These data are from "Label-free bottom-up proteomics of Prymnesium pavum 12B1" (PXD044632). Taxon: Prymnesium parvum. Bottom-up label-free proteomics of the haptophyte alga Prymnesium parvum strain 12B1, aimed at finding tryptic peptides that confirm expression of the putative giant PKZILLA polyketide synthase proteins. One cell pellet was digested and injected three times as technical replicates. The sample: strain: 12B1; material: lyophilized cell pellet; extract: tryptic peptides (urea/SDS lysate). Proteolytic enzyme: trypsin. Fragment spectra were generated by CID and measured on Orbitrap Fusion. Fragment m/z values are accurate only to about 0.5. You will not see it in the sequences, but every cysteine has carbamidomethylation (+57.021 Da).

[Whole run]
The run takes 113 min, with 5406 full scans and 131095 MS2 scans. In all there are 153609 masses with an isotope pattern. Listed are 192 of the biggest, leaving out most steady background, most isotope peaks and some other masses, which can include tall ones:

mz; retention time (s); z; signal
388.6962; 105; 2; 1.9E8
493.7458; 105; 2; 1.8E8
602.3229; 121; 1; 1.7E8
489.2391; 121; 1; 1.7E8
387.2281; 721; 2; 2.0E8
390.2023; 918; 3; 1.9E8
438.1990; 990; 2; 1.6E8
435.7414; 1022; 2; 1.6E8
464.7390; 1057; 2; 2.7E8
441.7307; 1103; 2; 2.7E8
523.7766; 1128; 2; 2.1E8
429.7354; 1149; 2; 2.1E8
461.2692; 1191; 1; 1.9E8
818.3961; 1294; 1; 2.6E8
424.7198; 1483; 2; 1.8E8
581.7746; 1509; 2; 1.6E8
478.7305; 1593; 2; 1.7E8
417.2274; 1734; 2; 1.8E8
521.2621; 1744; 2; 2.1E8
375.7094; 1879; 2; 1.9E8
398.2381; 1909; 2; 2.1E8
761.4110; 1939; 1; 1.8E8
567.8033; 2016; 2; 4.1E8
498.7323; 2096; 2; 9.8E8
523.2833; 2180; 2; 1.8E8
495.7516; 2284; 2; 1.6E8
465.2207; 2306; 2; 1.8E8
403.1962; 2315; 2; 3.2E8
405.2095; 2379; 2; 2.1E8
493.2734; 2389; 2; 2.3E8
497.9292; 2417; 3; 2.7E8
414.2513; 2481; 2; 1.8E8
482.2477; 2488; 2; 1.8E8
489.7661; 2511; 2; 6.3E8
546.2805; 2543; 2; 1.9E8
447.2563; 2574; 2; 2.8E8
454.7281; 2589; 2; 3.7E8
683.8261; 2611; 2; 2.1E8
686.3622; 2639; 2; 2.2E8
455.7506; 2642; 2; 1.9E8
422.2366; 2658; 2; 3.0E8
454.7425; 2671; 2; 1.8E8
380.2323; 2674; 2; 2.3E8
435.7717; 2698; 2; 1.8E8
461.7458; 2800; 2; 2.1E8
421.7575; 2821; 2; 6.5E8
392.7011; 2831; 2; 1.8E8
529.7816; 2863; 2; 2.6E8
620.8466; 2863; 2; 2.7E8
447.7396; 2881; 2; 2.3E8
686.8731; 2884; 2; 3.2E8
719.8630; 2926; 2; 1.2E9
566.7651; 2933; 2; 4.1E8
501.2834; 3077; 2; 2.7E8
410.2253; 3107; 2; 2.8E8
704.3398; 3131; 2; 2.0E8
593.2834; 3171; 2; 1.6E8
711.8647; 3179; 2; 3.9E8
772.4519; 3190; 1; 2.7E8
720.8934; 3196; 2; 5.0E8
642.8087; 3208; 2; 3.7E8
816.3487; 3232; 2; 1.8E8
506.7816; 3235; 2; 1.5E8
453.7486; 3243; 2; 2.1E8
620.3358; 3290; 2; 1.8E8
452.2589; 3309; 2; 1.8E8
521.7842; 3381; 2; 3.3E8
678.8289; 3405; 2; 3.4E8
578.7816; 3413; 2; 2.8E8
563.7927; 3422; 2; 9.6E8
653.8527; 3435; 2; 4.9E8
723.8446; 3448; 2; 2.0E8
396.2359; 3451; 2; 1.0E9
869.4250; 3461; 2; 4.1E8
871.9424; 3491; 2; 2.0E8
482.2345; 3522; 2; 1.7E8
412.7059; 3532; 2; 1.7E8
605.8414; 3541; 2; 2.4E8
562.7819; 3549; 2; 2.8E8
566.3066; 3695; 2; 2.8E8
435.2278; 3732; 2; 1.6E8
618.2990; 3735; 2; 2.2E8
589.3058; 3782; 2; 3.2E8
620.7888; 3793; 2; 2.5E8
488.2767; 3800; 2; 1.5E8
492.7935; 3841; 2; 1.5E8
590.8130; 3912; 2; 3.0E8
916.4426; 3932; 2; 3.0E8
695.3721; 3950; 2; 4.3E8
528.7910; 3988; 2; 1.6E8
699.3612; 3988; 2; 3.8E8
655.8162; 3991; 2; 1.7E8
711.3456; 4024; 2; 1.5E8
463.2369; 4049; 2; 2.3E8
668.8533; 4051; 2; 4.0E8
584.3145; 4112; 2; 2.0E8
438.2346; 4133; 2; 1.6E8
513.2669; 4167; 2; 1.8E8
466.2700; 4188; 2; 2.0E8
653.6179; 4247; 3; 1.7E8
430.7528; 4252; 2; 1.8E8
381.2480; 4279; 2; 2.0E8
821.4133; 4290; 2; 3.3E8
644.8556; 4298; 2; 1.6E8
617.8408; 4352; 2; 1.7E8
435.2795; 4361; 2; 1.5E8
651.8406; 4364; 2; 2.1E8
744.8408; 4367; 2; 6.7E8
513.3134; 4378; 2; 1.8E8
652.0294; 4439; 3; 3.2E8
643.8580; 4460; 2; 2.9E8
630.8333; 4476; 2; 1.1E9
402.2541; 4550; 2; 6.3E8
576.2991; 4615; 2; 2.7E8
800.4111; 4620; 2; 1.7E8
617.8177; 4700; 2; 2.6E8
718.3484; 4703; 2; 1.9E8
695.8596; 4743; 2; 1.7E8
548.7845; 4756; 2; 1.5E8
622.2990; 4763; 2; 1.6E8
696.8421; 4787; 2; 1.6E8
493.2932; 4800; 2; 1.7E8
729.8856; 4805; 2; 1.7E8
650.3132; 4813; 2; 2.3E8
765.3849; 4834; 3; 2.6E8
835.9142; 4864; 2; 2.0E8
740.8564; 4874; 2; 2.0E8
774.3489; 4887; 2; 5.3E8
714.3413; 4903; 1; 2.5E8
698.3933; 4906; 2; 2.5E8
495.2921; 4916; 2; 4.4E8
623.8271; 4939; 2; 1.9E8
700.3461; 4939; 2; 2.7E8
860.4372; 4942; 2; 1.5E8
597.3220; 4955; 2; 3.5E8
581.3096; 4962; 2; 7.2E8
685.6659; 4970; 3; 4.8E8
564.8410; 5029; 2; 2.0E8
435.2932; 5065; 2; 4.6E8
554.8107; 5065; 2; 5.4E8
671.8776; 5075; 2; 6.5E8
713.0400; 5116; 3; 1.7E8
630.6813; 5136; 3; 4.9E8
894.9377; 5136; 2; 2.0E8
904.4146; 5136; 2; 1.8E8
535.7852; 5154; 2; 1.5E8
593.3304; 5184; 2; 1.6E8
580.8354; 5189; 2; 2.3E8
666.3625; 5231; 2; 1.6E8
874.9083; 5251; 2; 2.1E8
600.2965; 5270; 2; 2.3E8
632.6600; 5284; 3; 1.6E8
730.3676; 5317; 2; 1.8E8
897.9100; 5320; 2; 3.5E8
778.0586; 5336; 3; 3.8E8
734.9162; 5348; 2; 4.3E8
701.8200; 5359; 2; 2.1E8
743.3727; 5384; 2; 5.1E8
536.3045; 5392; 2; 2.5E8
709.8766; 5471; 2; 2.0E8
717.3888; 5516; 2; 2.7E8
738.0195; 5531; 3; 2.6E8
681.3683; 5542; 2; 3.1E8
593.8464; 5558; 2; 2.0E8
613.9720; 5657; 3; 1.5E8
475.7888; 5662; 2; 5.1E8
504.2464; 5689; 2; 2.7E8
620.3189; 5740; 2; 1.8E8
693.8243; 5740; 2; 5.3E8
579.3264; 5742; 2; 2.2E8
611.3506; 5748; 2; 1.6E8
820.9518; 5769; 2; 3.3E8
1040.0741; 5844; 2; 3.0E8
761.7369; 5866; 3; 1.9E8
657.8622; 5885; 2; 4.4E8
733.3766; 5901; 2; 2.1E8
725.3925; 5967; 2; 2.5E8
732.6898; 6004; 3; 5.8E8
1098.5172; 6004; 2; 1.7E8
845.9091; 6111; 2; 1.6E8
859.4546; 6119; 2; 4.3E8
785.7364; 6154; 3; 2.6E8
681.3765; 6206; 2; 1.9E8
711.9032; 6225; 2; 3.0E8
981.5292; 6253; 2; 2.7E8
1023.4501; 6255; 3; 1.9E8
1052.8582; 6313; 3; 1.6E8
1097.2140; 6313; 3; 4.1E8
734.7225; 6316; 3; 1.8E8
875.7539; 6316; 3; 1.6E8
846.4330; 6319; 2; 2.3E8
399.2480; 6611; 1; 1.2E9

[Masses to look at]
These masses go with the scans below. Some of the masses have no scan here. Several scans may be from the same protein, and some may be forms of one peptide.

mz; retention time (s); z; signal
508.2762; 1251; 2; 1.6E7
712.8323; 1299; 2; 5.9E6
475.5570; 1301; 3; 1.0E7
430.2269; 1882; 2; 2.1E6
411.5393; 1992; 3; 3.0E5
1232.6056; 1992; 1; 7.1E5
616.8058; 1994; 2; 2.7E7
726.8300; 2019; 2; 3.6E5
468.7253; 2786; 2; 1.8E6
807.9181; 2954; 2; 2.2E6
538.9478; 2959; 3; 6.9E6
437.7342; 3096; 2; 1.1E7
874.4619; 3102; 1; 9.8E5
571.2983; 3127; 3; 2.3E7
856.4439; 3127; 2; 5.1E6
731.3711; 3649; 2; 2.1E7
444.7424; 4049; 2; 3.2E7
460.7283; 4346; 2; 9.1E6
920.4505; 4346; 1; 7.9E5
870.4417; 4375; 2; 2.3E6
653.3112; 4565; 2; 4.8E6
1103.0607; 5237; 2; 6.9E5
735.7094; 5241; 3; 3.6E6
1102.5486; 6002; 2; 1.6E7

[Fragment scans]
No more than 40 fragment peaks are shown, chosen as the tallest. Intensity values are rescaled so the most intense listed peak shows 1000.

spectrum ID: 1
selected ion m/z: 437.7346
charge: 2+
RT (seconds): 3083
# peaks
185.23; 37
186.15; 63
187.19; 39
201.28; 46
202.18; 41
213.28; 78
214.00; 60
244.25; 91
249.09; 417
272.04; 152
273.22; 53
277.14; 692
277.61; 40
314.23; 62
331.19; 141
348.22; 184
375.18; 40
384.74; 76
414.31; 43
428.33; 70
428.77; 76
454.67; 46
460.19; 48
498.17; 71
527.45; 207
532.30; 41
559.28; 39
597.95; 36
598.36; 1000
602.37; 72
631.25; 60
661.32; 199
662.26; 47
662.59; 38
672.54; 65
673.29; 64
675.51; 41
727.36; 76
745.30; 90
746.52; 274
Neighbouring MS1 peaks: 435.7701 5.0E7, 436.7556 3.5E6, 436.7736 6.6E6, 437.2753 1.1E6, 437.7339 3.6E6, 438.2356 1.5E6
Putative peptide: FEAPSVPK (prob. 99%)
Assigned peaks:
- y2, 244.25
- a2, 249.09
- b2, 277.14
- b3-NH3, 331.19
- b3, 348.22
- y5, 527.45
- b5, 532.30
- y6, 598.36
- b6, 631.25
- y7, 727.36

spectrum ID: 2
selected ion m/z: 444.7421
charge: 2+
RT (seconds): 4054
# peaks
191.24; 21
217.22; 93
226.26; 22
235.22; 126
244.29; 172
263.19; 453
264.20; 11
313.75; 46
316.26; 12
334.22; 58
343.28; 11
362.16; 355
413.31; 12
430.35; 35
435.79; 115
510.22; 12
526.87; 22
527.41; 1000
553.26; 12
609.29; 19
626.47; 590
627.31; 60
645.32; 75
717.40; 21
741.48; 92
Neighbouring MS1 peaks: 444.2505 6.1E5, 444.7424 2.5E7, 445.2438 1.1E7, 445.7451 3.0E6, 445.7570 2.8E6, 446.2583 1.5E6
Putative peptide: FDVPSVPK (prob. 99%)
Assigned peaks:
- y2-H2O, 226.26
- a2, 235.22
- y2, 244.29
- b2, 263.19
- y6++, 313.75
- a3, 334.22
- y3, 343.28
- b3, 362.16
- y4, 430.35
- precursor-H2O++, 435.79
- y5, 527.41
- y6, 626.47
- b6, 645.32
- y7, 741.48

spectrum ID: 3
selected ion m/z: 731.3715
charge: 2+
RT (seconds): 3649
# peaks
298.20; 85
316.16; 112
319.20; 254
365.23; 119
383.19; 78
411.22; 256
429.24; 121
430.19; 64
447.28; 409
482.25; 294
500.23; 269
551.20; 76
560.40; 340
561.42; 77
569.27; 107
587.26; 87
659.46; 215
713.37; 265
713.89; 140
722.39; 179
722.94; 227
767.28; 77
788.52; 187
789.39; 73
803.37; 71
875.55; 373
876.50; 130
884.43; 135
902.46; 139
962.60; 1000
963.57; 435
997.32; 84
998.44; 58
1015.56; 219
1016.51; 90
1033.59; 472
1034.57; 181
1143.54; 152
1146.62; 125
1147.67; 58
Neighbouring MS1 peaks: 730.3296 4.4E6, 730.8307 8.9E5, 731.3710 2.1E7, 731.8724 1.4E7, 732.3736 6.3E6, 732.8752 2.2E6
Putative peptide: EGELASSEVLQTAK (prob. 99%)
Assigned peaks:
- b3-H2O, 298.20
- b3, 316.16
- y3, 319.20
- b4-H2O, 411.22
- b4, 429.24
- y4, 447.28
- b5-H2O, 482.25
- b5, 500.23
- y5, 560.40
- y5 iso1, 561.42
- b6-H2O, 569.27
- b6, 587.26
- y6, 659.46
- precursor-H2O++, 722.39
- y7, 788.52
- y7 iso1, 789.39
- b8, 803.37
- y8, 875.55
- y8 iso1, 876.50
- b9-H2O, 884.43
- b9, 902.46
- y9, 962.60
- y9 iso1, 963.57
- b10, 1015.56
- b10 iso1, 1016.51
- y10, 1033.59
- y10 iso1, 1034.57
- b11, 1143.54
- y11, 1146.62
- y11 iso1, 1147.67

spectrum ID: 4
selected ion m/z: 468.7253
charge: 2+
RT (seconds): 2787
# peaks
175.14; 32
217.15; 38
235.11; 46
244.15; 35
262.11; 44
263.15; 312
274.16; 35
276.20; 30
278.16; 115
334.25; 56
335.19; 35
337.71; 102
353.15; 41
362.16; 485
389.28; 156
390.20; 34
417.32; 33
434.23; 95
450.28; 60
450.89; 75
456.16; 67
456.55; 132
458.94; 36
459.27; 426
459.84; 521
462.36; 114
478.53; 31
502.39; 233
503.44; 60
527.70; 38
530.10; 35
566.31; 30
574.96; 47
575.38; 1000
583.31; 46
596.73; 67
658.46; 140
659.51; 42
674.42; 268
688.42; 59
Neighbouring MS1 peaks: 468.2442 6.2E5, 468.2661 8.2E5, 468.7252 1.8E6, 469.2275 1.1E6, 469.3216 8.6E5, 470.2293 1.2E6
Putative peptide: FDVPSM[+15.9949]PK (prob. 90%)
Assigned peaks:
- a2, 235.11
- y2, 244.15
- b2, 263.15
- a3, 334.25
- y6++, 337.71
- b3, 362.16
- b4, 459.27
- precursor-H2O++, 459.84
- y5, 575.38
- y6, 674.42

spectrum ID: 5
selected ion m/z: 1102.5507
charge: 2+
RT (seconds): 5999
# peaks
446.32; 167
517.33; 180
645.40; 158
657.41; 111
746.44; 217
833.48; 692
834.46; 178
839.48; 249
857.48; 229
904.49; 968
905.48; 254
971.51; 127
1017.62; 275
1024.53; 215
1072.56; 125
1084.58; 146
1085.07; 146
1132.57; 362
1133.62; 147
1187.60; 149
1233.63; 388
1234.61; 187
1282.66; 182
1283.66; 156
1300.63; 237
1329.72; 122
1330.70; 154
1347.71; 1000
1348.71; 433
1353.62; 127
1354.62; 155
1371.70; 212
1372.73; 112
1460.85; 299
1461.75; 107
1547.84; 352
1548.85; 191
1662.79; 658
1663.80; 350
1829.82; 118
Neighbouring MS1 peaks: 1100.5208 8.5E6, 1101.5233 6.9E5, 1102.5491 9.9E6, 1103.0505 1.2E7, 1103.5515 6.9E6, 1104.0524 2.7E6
Putative peptide: GVQGSIDSLNTDIASTQAALDK (prob. 99%)
Assigned peaks:
- y4, 446.32
- y5, 517.33
- y6, 645.40
- b7, 657.41
- y7, 746.44
- y8, 833.48
- y8 iso1, 834.46
- b9-H2O, 839.48
- b9, 857.48
- y9, 904.49
- y9 iso1, 905.48
- b10, 971.51
- y10, 1017.62
- y20++, 1024.53
- b11, 1072.56
- y11, 1132.57
- y11 iso1, 1133.62
- b12, 1187.60
- y12, 1233.63
- y12 iso1, 1234.61
- b13-H2O, 1282.66
- b13, 1300.63
- y13-H2O, 1329.72
- y13-NH3, 1330.70
- y13, 1347.71
- y13 iso1, 1348.71
- b14-H2O, 1353.62
- b14-NH3, 1354.62
- b14, 1371.70
- b14 iso1, 1372.73
- y14, 1460.85
- y14 iso1, 1461.75
- y15, 1547.84
- y15 iso1, 1548.85
- y16, 1662.79
- y16 iso1, 1663.80
- b19, 1829.82

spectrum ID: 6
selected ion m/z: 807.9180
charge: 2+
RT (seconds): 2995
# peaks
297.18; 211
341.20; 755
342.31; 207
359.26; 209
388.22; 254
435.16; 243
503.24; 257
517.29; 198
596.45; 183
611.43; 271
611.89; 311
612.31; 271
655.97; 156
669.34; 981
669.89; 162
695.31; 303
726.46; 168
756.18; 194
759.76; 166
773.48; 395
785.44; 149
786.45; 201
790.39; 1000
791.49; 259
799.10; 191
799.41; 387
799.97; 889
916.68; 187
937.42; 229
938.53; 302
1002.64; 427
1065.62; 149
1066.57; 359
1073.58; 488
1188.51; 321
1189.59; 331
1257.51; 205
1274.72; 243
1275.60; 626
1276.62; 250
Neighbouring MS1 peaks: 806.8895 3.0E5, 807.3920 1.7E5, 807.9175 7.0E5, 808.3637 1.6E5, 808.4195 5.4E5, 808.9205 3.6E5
Putative peptide: YDDGVKEPVVTAPPK (prob. 99%)
Assigned peaks:
- y3, 341.20
- y12++, 611.43
- y13++, 669.34
- y14++, 726.46
- precursor-H2O++, 799.10
- y9, 937.42
- y10, 1065.62
- b12-NH3, 1257.51
- b12, 1274.72

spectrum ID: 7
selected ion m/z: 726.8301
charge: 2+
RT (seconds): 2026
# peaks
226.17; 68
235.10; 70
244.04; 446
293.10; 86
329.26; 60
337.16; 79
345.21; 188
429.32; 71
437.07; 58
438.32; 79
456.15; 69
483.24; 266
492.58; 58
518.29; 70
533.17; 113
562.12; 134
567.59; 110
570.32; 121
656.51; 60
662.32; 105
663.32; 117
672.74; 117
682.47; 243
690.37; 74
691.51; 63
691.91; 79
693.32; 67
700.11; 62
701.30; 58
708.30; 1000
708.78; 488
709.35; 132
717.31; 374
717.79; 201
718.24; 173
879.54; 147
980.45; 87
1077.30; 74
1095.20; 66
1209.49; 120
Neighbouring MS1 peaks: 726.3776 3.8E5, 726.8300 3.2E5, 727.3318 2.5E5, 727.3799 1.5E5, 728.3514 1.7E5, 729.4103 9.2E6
Putative peptide: [+27.9949]-SKDNTSESFNAPK (prob. 85%); else other (prob. 15%)
Assigned peaks:
- y2 or b2, 244.04
- y4, 429.32
- b4-NH3, 456.15
- y6, 663.32
- precursor-H2O++, 717.79
- y8, 879.54
- y9, 980.45
- y11 or b11, 1209.49

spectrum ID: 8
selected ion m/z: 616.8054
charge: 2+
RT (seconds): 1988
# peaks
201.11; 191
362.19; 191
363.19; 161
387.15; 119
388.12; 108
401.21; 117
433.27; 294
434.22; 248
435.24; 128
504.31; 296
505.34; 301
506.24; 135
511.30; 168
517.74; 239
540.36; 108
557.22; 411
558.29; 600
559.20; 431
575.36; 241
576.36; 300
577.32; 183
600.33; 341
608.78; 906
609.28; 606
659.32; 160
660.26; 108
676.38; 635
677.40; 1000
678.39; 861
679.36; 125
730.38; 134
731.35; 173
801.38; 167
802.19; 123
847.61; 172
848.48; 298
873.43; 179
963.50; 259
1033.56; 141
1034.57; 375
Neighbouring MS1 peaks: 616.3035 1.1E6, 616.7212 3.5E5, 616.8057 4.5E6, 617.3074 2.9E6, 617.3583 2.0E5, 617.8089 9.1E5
Putative peptide: AEADGITAAANTK (prob. 99%)
Assigned peaks:
- b2, 201.11
- y3, 362.19
- b4, 387.15
- y4, 433.27
- y5, 504.31
- b6, 557.22
- y6-NH3, 558.29
- y6, 575.36
- precursor-NH3++, 608.78
- y7-NH3, 659.32
- y7, 676.38

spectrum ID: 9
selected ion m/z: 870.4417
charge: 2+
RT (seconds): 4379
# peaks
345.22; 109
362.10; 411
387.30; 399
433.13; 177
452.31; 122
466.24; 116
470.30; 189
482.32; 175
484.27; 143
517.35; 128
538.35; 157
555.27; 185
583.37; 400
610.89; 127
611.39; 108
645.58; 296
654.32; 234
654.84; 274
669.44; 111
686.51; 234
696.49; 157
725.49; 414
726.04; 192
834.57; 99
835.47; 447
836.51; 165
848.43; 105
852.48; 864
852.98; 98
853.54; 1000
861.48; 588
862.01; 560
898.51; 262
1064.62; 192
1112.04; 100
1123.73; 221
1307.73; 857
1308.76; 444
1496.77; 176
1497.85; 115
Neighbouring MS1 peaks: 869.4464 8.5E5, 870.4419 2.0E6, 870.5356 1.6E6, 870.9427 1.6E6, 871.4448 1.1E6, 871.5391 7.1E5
Putative peptide: [+27.9949]-FDAAPSPKPEVVETPK (prob. 85%); else other (prob. 15%)
Assigned peaks:
- y3, 345.22
- b3, 362.10
- b4, 433.13
- b9++, 470.30
- y5-H2O, 555.27
- y12-H2O++, 645.58
- y12++, 654.84
- y14++, 725.49
- precursor-H2O++, 861.48
- y8, 898.51
- y10, 1123.73
- y12, 1307.73
- y12 iso1, 1308.76
- b14, 1496.77
- b14 iso1, 1497.85

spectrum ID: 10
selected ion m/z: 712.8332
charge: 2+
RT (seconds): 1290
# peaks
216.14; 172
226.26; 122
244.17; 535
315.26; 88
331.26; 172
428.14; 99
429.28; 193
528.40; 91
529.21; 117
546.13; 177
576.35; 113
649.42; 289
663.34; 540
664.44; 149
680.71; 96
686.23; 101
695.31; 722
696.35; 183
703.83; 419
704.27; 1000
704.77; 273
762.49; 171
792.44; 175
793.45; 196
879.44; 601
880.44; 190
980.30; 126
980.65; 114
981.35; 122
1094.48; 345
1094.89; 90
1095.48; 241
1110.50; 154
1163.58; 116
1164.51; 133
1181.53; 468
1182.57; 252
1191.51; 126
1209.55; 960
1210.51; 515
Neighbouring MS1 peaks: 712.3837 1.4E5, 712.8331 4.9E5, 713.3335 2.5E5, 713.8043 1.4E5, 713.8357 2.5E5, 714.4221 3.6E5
Relative to scan 7, this peptide measures about 27.99 Da lighter. The peaks in common include that scan's y4, y6 and y8.
Putative peptide: SKDNTSESFNAPK (prob. 99%)
Assigned peaks:
- b2, 216.14
- y2-H2O, 226.26
- y2, 244.17
- y3, 315.26
- b3, 331.26
- b4-NH3, 428.14
- y4, 429.28
- b5-H2O, 528.40
- b5-NH3, 529.21
- b5, 546.13
- y5, 576.35
- y6, 663.34
- y6 iso1, 664.44
- precursor-H2O++, 704.27
- y7, 792.44
- y8, 879.44
- y8 iso1, 880.44
- y10, 1094.48
- b10, 1110.50
- b11-H2O, 1163.58
- b11-NH3, 1164.51
- b11, 1181.53
- b11 iso1, 1182.57
- y11-H2O, 1191.51
- y11, 1209.55
- y11 iso1, 1210.51

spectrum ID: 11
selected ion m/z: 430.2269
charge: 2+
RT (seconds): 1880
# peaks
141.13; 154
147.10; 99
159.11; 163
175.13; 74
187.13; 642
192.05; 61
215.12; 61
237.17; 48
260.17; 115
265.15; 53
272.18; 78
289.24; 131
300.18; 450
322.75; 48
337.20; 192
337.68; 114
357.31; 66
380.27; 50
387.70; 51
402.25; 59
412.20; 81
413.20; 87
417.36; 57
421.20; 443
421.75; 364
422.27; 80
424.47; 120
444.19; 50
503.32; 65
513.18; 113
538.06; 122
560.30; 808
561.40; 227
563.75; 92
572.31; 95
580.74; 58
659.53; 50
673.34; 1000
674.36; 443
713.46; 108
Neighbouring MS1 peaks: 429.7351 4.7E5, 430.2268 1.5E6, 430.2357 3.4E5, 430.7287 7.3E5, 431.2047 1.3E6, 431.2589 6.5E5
Putative peptide: GELGDQIK (prob. 75%); else other (prob. 25%)
Assigned peaks:
- y1, 147.10
- a2, 159.11
- b2, 187.13
- y2, 260.17
- a3, 272.18
- b3, 300.18
- y6++, 337.20
- b4, 357.31
- precursor-H2O++, 421.20
- a5, 444.19
- y4, 503.32
- y5, 560.30
- y5 iso1, 561.40
- a6, 572.31
- y6, 673.34
- y6 iso1, 674.36
- b7, 713.46

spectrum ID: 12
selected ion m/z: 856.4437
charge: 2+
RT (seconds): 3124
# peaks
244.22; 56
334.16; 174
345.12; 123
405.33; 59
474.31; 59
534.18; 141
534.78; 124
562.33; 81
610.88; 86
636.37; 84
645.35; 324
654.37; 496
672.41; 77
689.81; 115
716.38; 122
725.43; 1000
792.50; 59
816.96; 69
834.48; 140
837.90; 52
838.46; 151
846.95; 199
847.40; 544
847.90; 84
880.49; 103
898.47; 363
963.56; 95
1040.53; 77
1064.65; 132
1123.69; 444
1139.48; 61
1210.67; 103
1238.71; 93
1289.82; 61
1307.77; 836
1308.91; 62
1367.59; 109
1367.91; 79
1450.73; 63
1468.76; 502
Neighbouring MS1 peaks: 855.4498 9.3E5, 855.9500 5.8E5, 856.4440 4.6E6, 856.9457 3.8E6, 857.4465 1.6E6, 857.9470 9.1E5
Compared with scan 9, the neutral mass is about 28.00 Da lighter. Shared peaks include that scan's y3, y8, y10, y12 and y14++. Shifted by that mass: scan 9's b3 to 334.16, b4 to 405.33, b14 to 1468.76.
Putative peptide: FDAAPSPKPEVVETPK (prob. 99%)
Assigned peaks:
- y2, 244.22
- b3, 334.16
- y3, 345.12
- b4, 405.33
- y4, 474.31
- y10++, 562.33
- b12-H2O++, 610.88
- y12-H2O++, 645.35
- y12++ or y6-H2O, 654.37
- y6, 672.41
- y13++, 689.81
- y14-H2O++, 716.38
- y14++, 725.43
- precursor-H2O++, 847.40
- y8-H2O, 880.49
- y8, 898.47
- b10, 1040.53
- y10, 1123.69
- b11, 1139.48
- y11, 1210.67
- b12, 1238.71
- y12-H2O, 1289.82
- y12, 1307.77
- y12 iso1, 1308.91
- b13, 1367.59
- b14-H2O, 1450.73
- b14, 1468.76

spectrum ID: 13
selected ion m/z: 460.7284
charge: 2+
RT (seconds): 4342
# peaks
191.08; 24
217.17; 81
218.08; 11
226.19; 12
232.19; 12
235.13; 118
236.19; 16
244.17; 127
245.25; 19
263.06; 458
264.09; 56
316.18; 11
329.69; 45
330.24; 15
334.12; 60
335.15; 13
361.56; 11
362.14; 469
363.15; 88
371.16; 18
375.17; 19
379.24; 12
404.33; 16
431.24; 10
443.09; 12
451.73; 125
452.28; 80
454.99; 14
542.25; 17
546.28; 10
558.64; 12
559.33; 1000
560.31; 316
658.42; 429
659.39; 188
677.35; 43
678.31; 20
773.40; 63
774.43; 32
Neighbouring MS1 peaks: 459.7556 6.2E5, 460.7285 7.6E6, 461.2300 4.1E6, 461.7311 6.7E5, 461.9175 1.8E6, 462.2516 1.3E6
Against scan 4, the neutral mass is about 15.99 Da lighter. Recurring here: that scan's b2, b3 and y2. Shifted by that mass, divided by the ion's charge: that scan's y5 to 559.33, y6 to 658.42, y6++ to 329.69.
Putative peptide: FDVPSMPK (prob. 99%)
Assigned peaks:
- a2, 235.13
- y2, 244.17
- b2, 263.06
- y6++, 329.69
- a3, 334.12
- b3, 362.14
- b3 iso1, 363.15
- precursor-H2O++, 451.73
- y5, 559.33
- y5 iso1, 560.31
- y6, 658.42
- y6 iso1, 659.39
- b6, 677.35
- b6 iso1, 678.31
- y7, 773.40

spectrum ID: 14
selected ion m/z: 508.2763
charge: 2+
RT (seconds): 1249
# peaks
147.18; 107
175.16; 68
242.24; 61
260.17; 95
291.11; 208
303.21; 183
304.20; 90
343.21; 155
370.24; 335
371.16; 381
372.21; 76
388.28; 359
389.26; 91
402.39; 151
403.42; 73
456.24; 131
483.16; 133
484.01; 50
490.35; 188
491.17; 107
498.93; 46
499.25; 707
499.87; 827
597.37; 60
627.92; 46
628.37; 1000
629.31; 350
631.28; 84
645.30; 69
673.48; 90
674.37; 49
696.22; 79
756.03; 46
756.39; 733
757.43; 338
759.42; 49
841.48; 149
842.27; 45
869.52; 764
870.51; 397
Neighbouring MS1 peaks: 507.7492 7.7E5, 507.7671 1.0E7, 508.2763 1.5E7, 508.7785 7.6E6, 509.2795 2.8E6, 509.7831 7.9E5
Putative peptide: RGELGDQIK (prob. 99%)
Assigned peaks:
- y1, 147.18
- y2-H2O, 242.24
- y2, 260.17
- b3, 343.21
- y3-H2O, 370.24
- y3, 388.28
- y3 iso1, 389.26
- b4, 456.24
- precursor-H2O++, 499.25
- b6, 628.37
- b6 iso1, 629.31
- y6, 673.48
- y6 iso1, 674.37
- b7, 756.39
- b7 iso1, 757.43
- y8-H2O or a8, 841.48
- b8, 869.52
- b8 iso1, 870.51

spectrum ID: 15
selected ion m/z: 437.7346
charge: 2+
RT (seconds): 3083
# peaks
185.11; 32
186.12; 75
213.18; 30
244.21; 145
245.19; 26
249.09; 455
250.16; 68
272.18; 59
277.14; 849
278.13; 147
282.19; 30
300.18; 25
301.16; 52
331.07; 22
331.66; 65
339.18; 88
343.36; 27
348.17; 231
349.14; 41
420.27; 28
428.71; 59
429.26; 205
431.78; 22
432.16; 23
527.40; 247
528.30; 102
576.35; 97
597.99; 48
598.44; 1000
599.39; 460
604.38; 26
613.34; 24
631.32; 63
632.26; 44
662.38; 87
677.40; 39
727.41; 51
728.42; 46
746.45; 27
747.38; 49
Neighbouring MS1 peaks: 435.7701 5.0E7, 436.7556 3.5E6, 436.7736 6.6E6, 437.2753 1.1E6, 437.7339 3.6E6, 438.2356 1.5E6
The same precursor as scan 1 and at about the same time. Shared peaks include scan 1's b2, b3, b6, y2, y5, y6 and y7.
Putative peptide: FEAPSVPK (prob. 99%)
Assigned peaks:
- y2, 244.21
- a2, 249.09
- b2, 277.14
- y3, 343.36
- b3, 348.17
- precursor-H2O++, 428.71
- y5, 527.40
- y5 iso1, 528.30
- y6, 598.44
- y6 iso1, 599.39
- b6-H2O, 613.34
- b6, 631.32
- y7, 727.41
- b7, 728.42

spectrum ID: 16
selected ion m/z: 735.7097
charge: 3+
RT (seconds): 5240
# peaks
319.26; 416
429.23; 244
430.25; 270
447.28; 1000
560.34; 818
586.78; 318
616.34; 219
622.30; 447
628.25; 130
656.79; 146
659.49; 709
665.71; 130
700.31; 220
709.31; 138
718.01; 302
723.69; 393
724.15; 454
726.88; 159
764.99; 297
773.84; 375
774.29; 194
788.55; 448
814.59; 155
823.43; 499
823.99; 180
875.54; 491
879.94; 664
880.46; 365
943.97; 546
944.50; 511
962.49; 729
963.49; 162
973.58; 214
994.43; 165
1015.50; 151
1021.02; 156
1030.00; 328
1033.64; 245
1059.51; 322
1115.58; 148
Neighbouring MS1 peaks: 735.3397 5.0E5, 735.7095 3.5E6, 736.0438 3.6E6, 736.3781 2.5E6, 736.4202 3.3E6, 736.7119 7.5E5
Relative to scan 3, this peptide measures about 743.38 Da heavier. Shared peaks include scan 3's y3, y4, y5, y6, y7, y8, y9 and y10. Moved by the same mass: scan 3's b3 to 1059.51 (b11 here).
Putative peptide: ASSDAALKEGELASSEVLQTAK (prob. 99%)
Assigned peaks:
- y3, 319.26
- y4-NH3, 430.25
- y4, 447.28
- y5, 560.34
- b12++, 586.78
- b7, 616.34
- b13++, 622.30
- b14-H2O++, 656.79
- y6, 659.49
- b14++, 665.71
- b15-H2O++, 700.31
- b15++, 709.31
- b16-H2O++, 764.99
- b16++, 773.84
- y7, 788.55
- b17-H2O++, 814.59
- b17++, 823.43
- y8, 875.54
- b18++, 879.94
- b19++, 943.97
- y9, 962.49
- y9 iso1, 963.49
- b20++, 994.43
- b21-H2O++, 1021.02
- b21++, 1030.00
- y10, 1033.64
- b11, 1059.51

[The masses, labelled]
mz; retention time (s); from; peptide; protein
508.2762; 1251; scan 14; RGELGDQIK; TolA protein (A0AB34JES2)
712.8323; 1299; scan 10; SKDNTSESFNAPK; TolA protein (A0AB34JES2)
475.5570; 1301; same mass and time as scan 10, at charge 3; SKDNTSESFNAPK; TolA protein (A0AB34JES2)
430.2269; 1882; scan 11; GELGDQIK (uncertain); TolA protein (A0AB34JES2), if the peptide is right
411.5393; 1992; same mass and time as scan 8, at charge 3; AEADGITAAANTK; TolA protein (A0AB34JES2)
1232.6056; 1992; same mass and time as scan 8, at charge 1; AEADGITAAANTK; TolA protein (A0AB34JES2)
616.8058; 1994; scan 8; AEADGITAAANTK; TolA protein (A0AB34JES2)
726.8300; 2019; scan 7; [+27.9949]-SKDNTSESFNAPK; TolA protein (A0AB34JES2)
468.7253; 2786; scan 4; FDVPSM[+15.9949]PK; TolA protein (A0AB34JES2)
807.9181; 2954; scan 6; YDDGVKEPVVTAPPK; TolA protein (A0AB34JES2)
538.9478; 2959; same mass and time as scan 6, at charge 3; YDDGVKEPVVTAPPK; TolA protein (A0AB34JES2)
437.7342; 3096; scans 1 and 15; FEAPSVPK; TolA protein (A0AB34JES2)
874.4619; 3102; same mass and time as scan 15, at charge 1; FEAPSVPK; TolA protein (A0AB34JES2)
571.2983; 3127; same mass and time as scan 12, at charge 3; FDAAPSPKPEVVETPK; TolA protein (A0AB34JES2)
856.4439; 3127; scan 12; FDAAPSPKPEVVETPK; TolA protein (A0AB34JES2)
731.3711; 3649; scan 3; EGELASSEVLQTAK; TolA protein (A0AB34JES2)
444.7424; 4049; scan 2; FDVPSVPK; TolA protein (A0AB34JES2)
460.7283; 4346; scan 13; FDVPSMPK; TolA protein (A0AB34JES2)
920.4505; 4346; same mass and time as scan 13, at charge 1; FDVPSMPK; TolA protein (A0AB34JES2)
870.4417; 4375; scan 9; [+27.9949]-FDAAPSPKPEVVETPK; TolA protein (A0AB34JES2)
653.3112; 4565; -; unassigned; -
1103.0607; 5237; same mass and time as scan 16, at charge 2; ASSDAALKEGELASSEVLQTAK; TolA protein (A0AB34JES2)
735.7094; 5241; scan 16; ASSDAALKEGELASSEVLQTAK; TolA protein (A0AB34JES2)
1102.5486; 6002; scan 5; GVQGSIDSLNTDIASTQAALDK; TolA protein (A0AB34JES2)

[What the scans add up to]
- Scans 1, 2, 3, 4, 5, 6, 7, 8, 9, 10, 12, 13, 14, 15 and 16: 11 peptides of TolA protein (AB1Y20_022937, A0AB34JES2). These scans cover residues 149-163, 280-292, 301-316, 341-348, 357-372, 415-449, 477-498 and 507-515 of its 613 residues. Scan 11 may belong here too.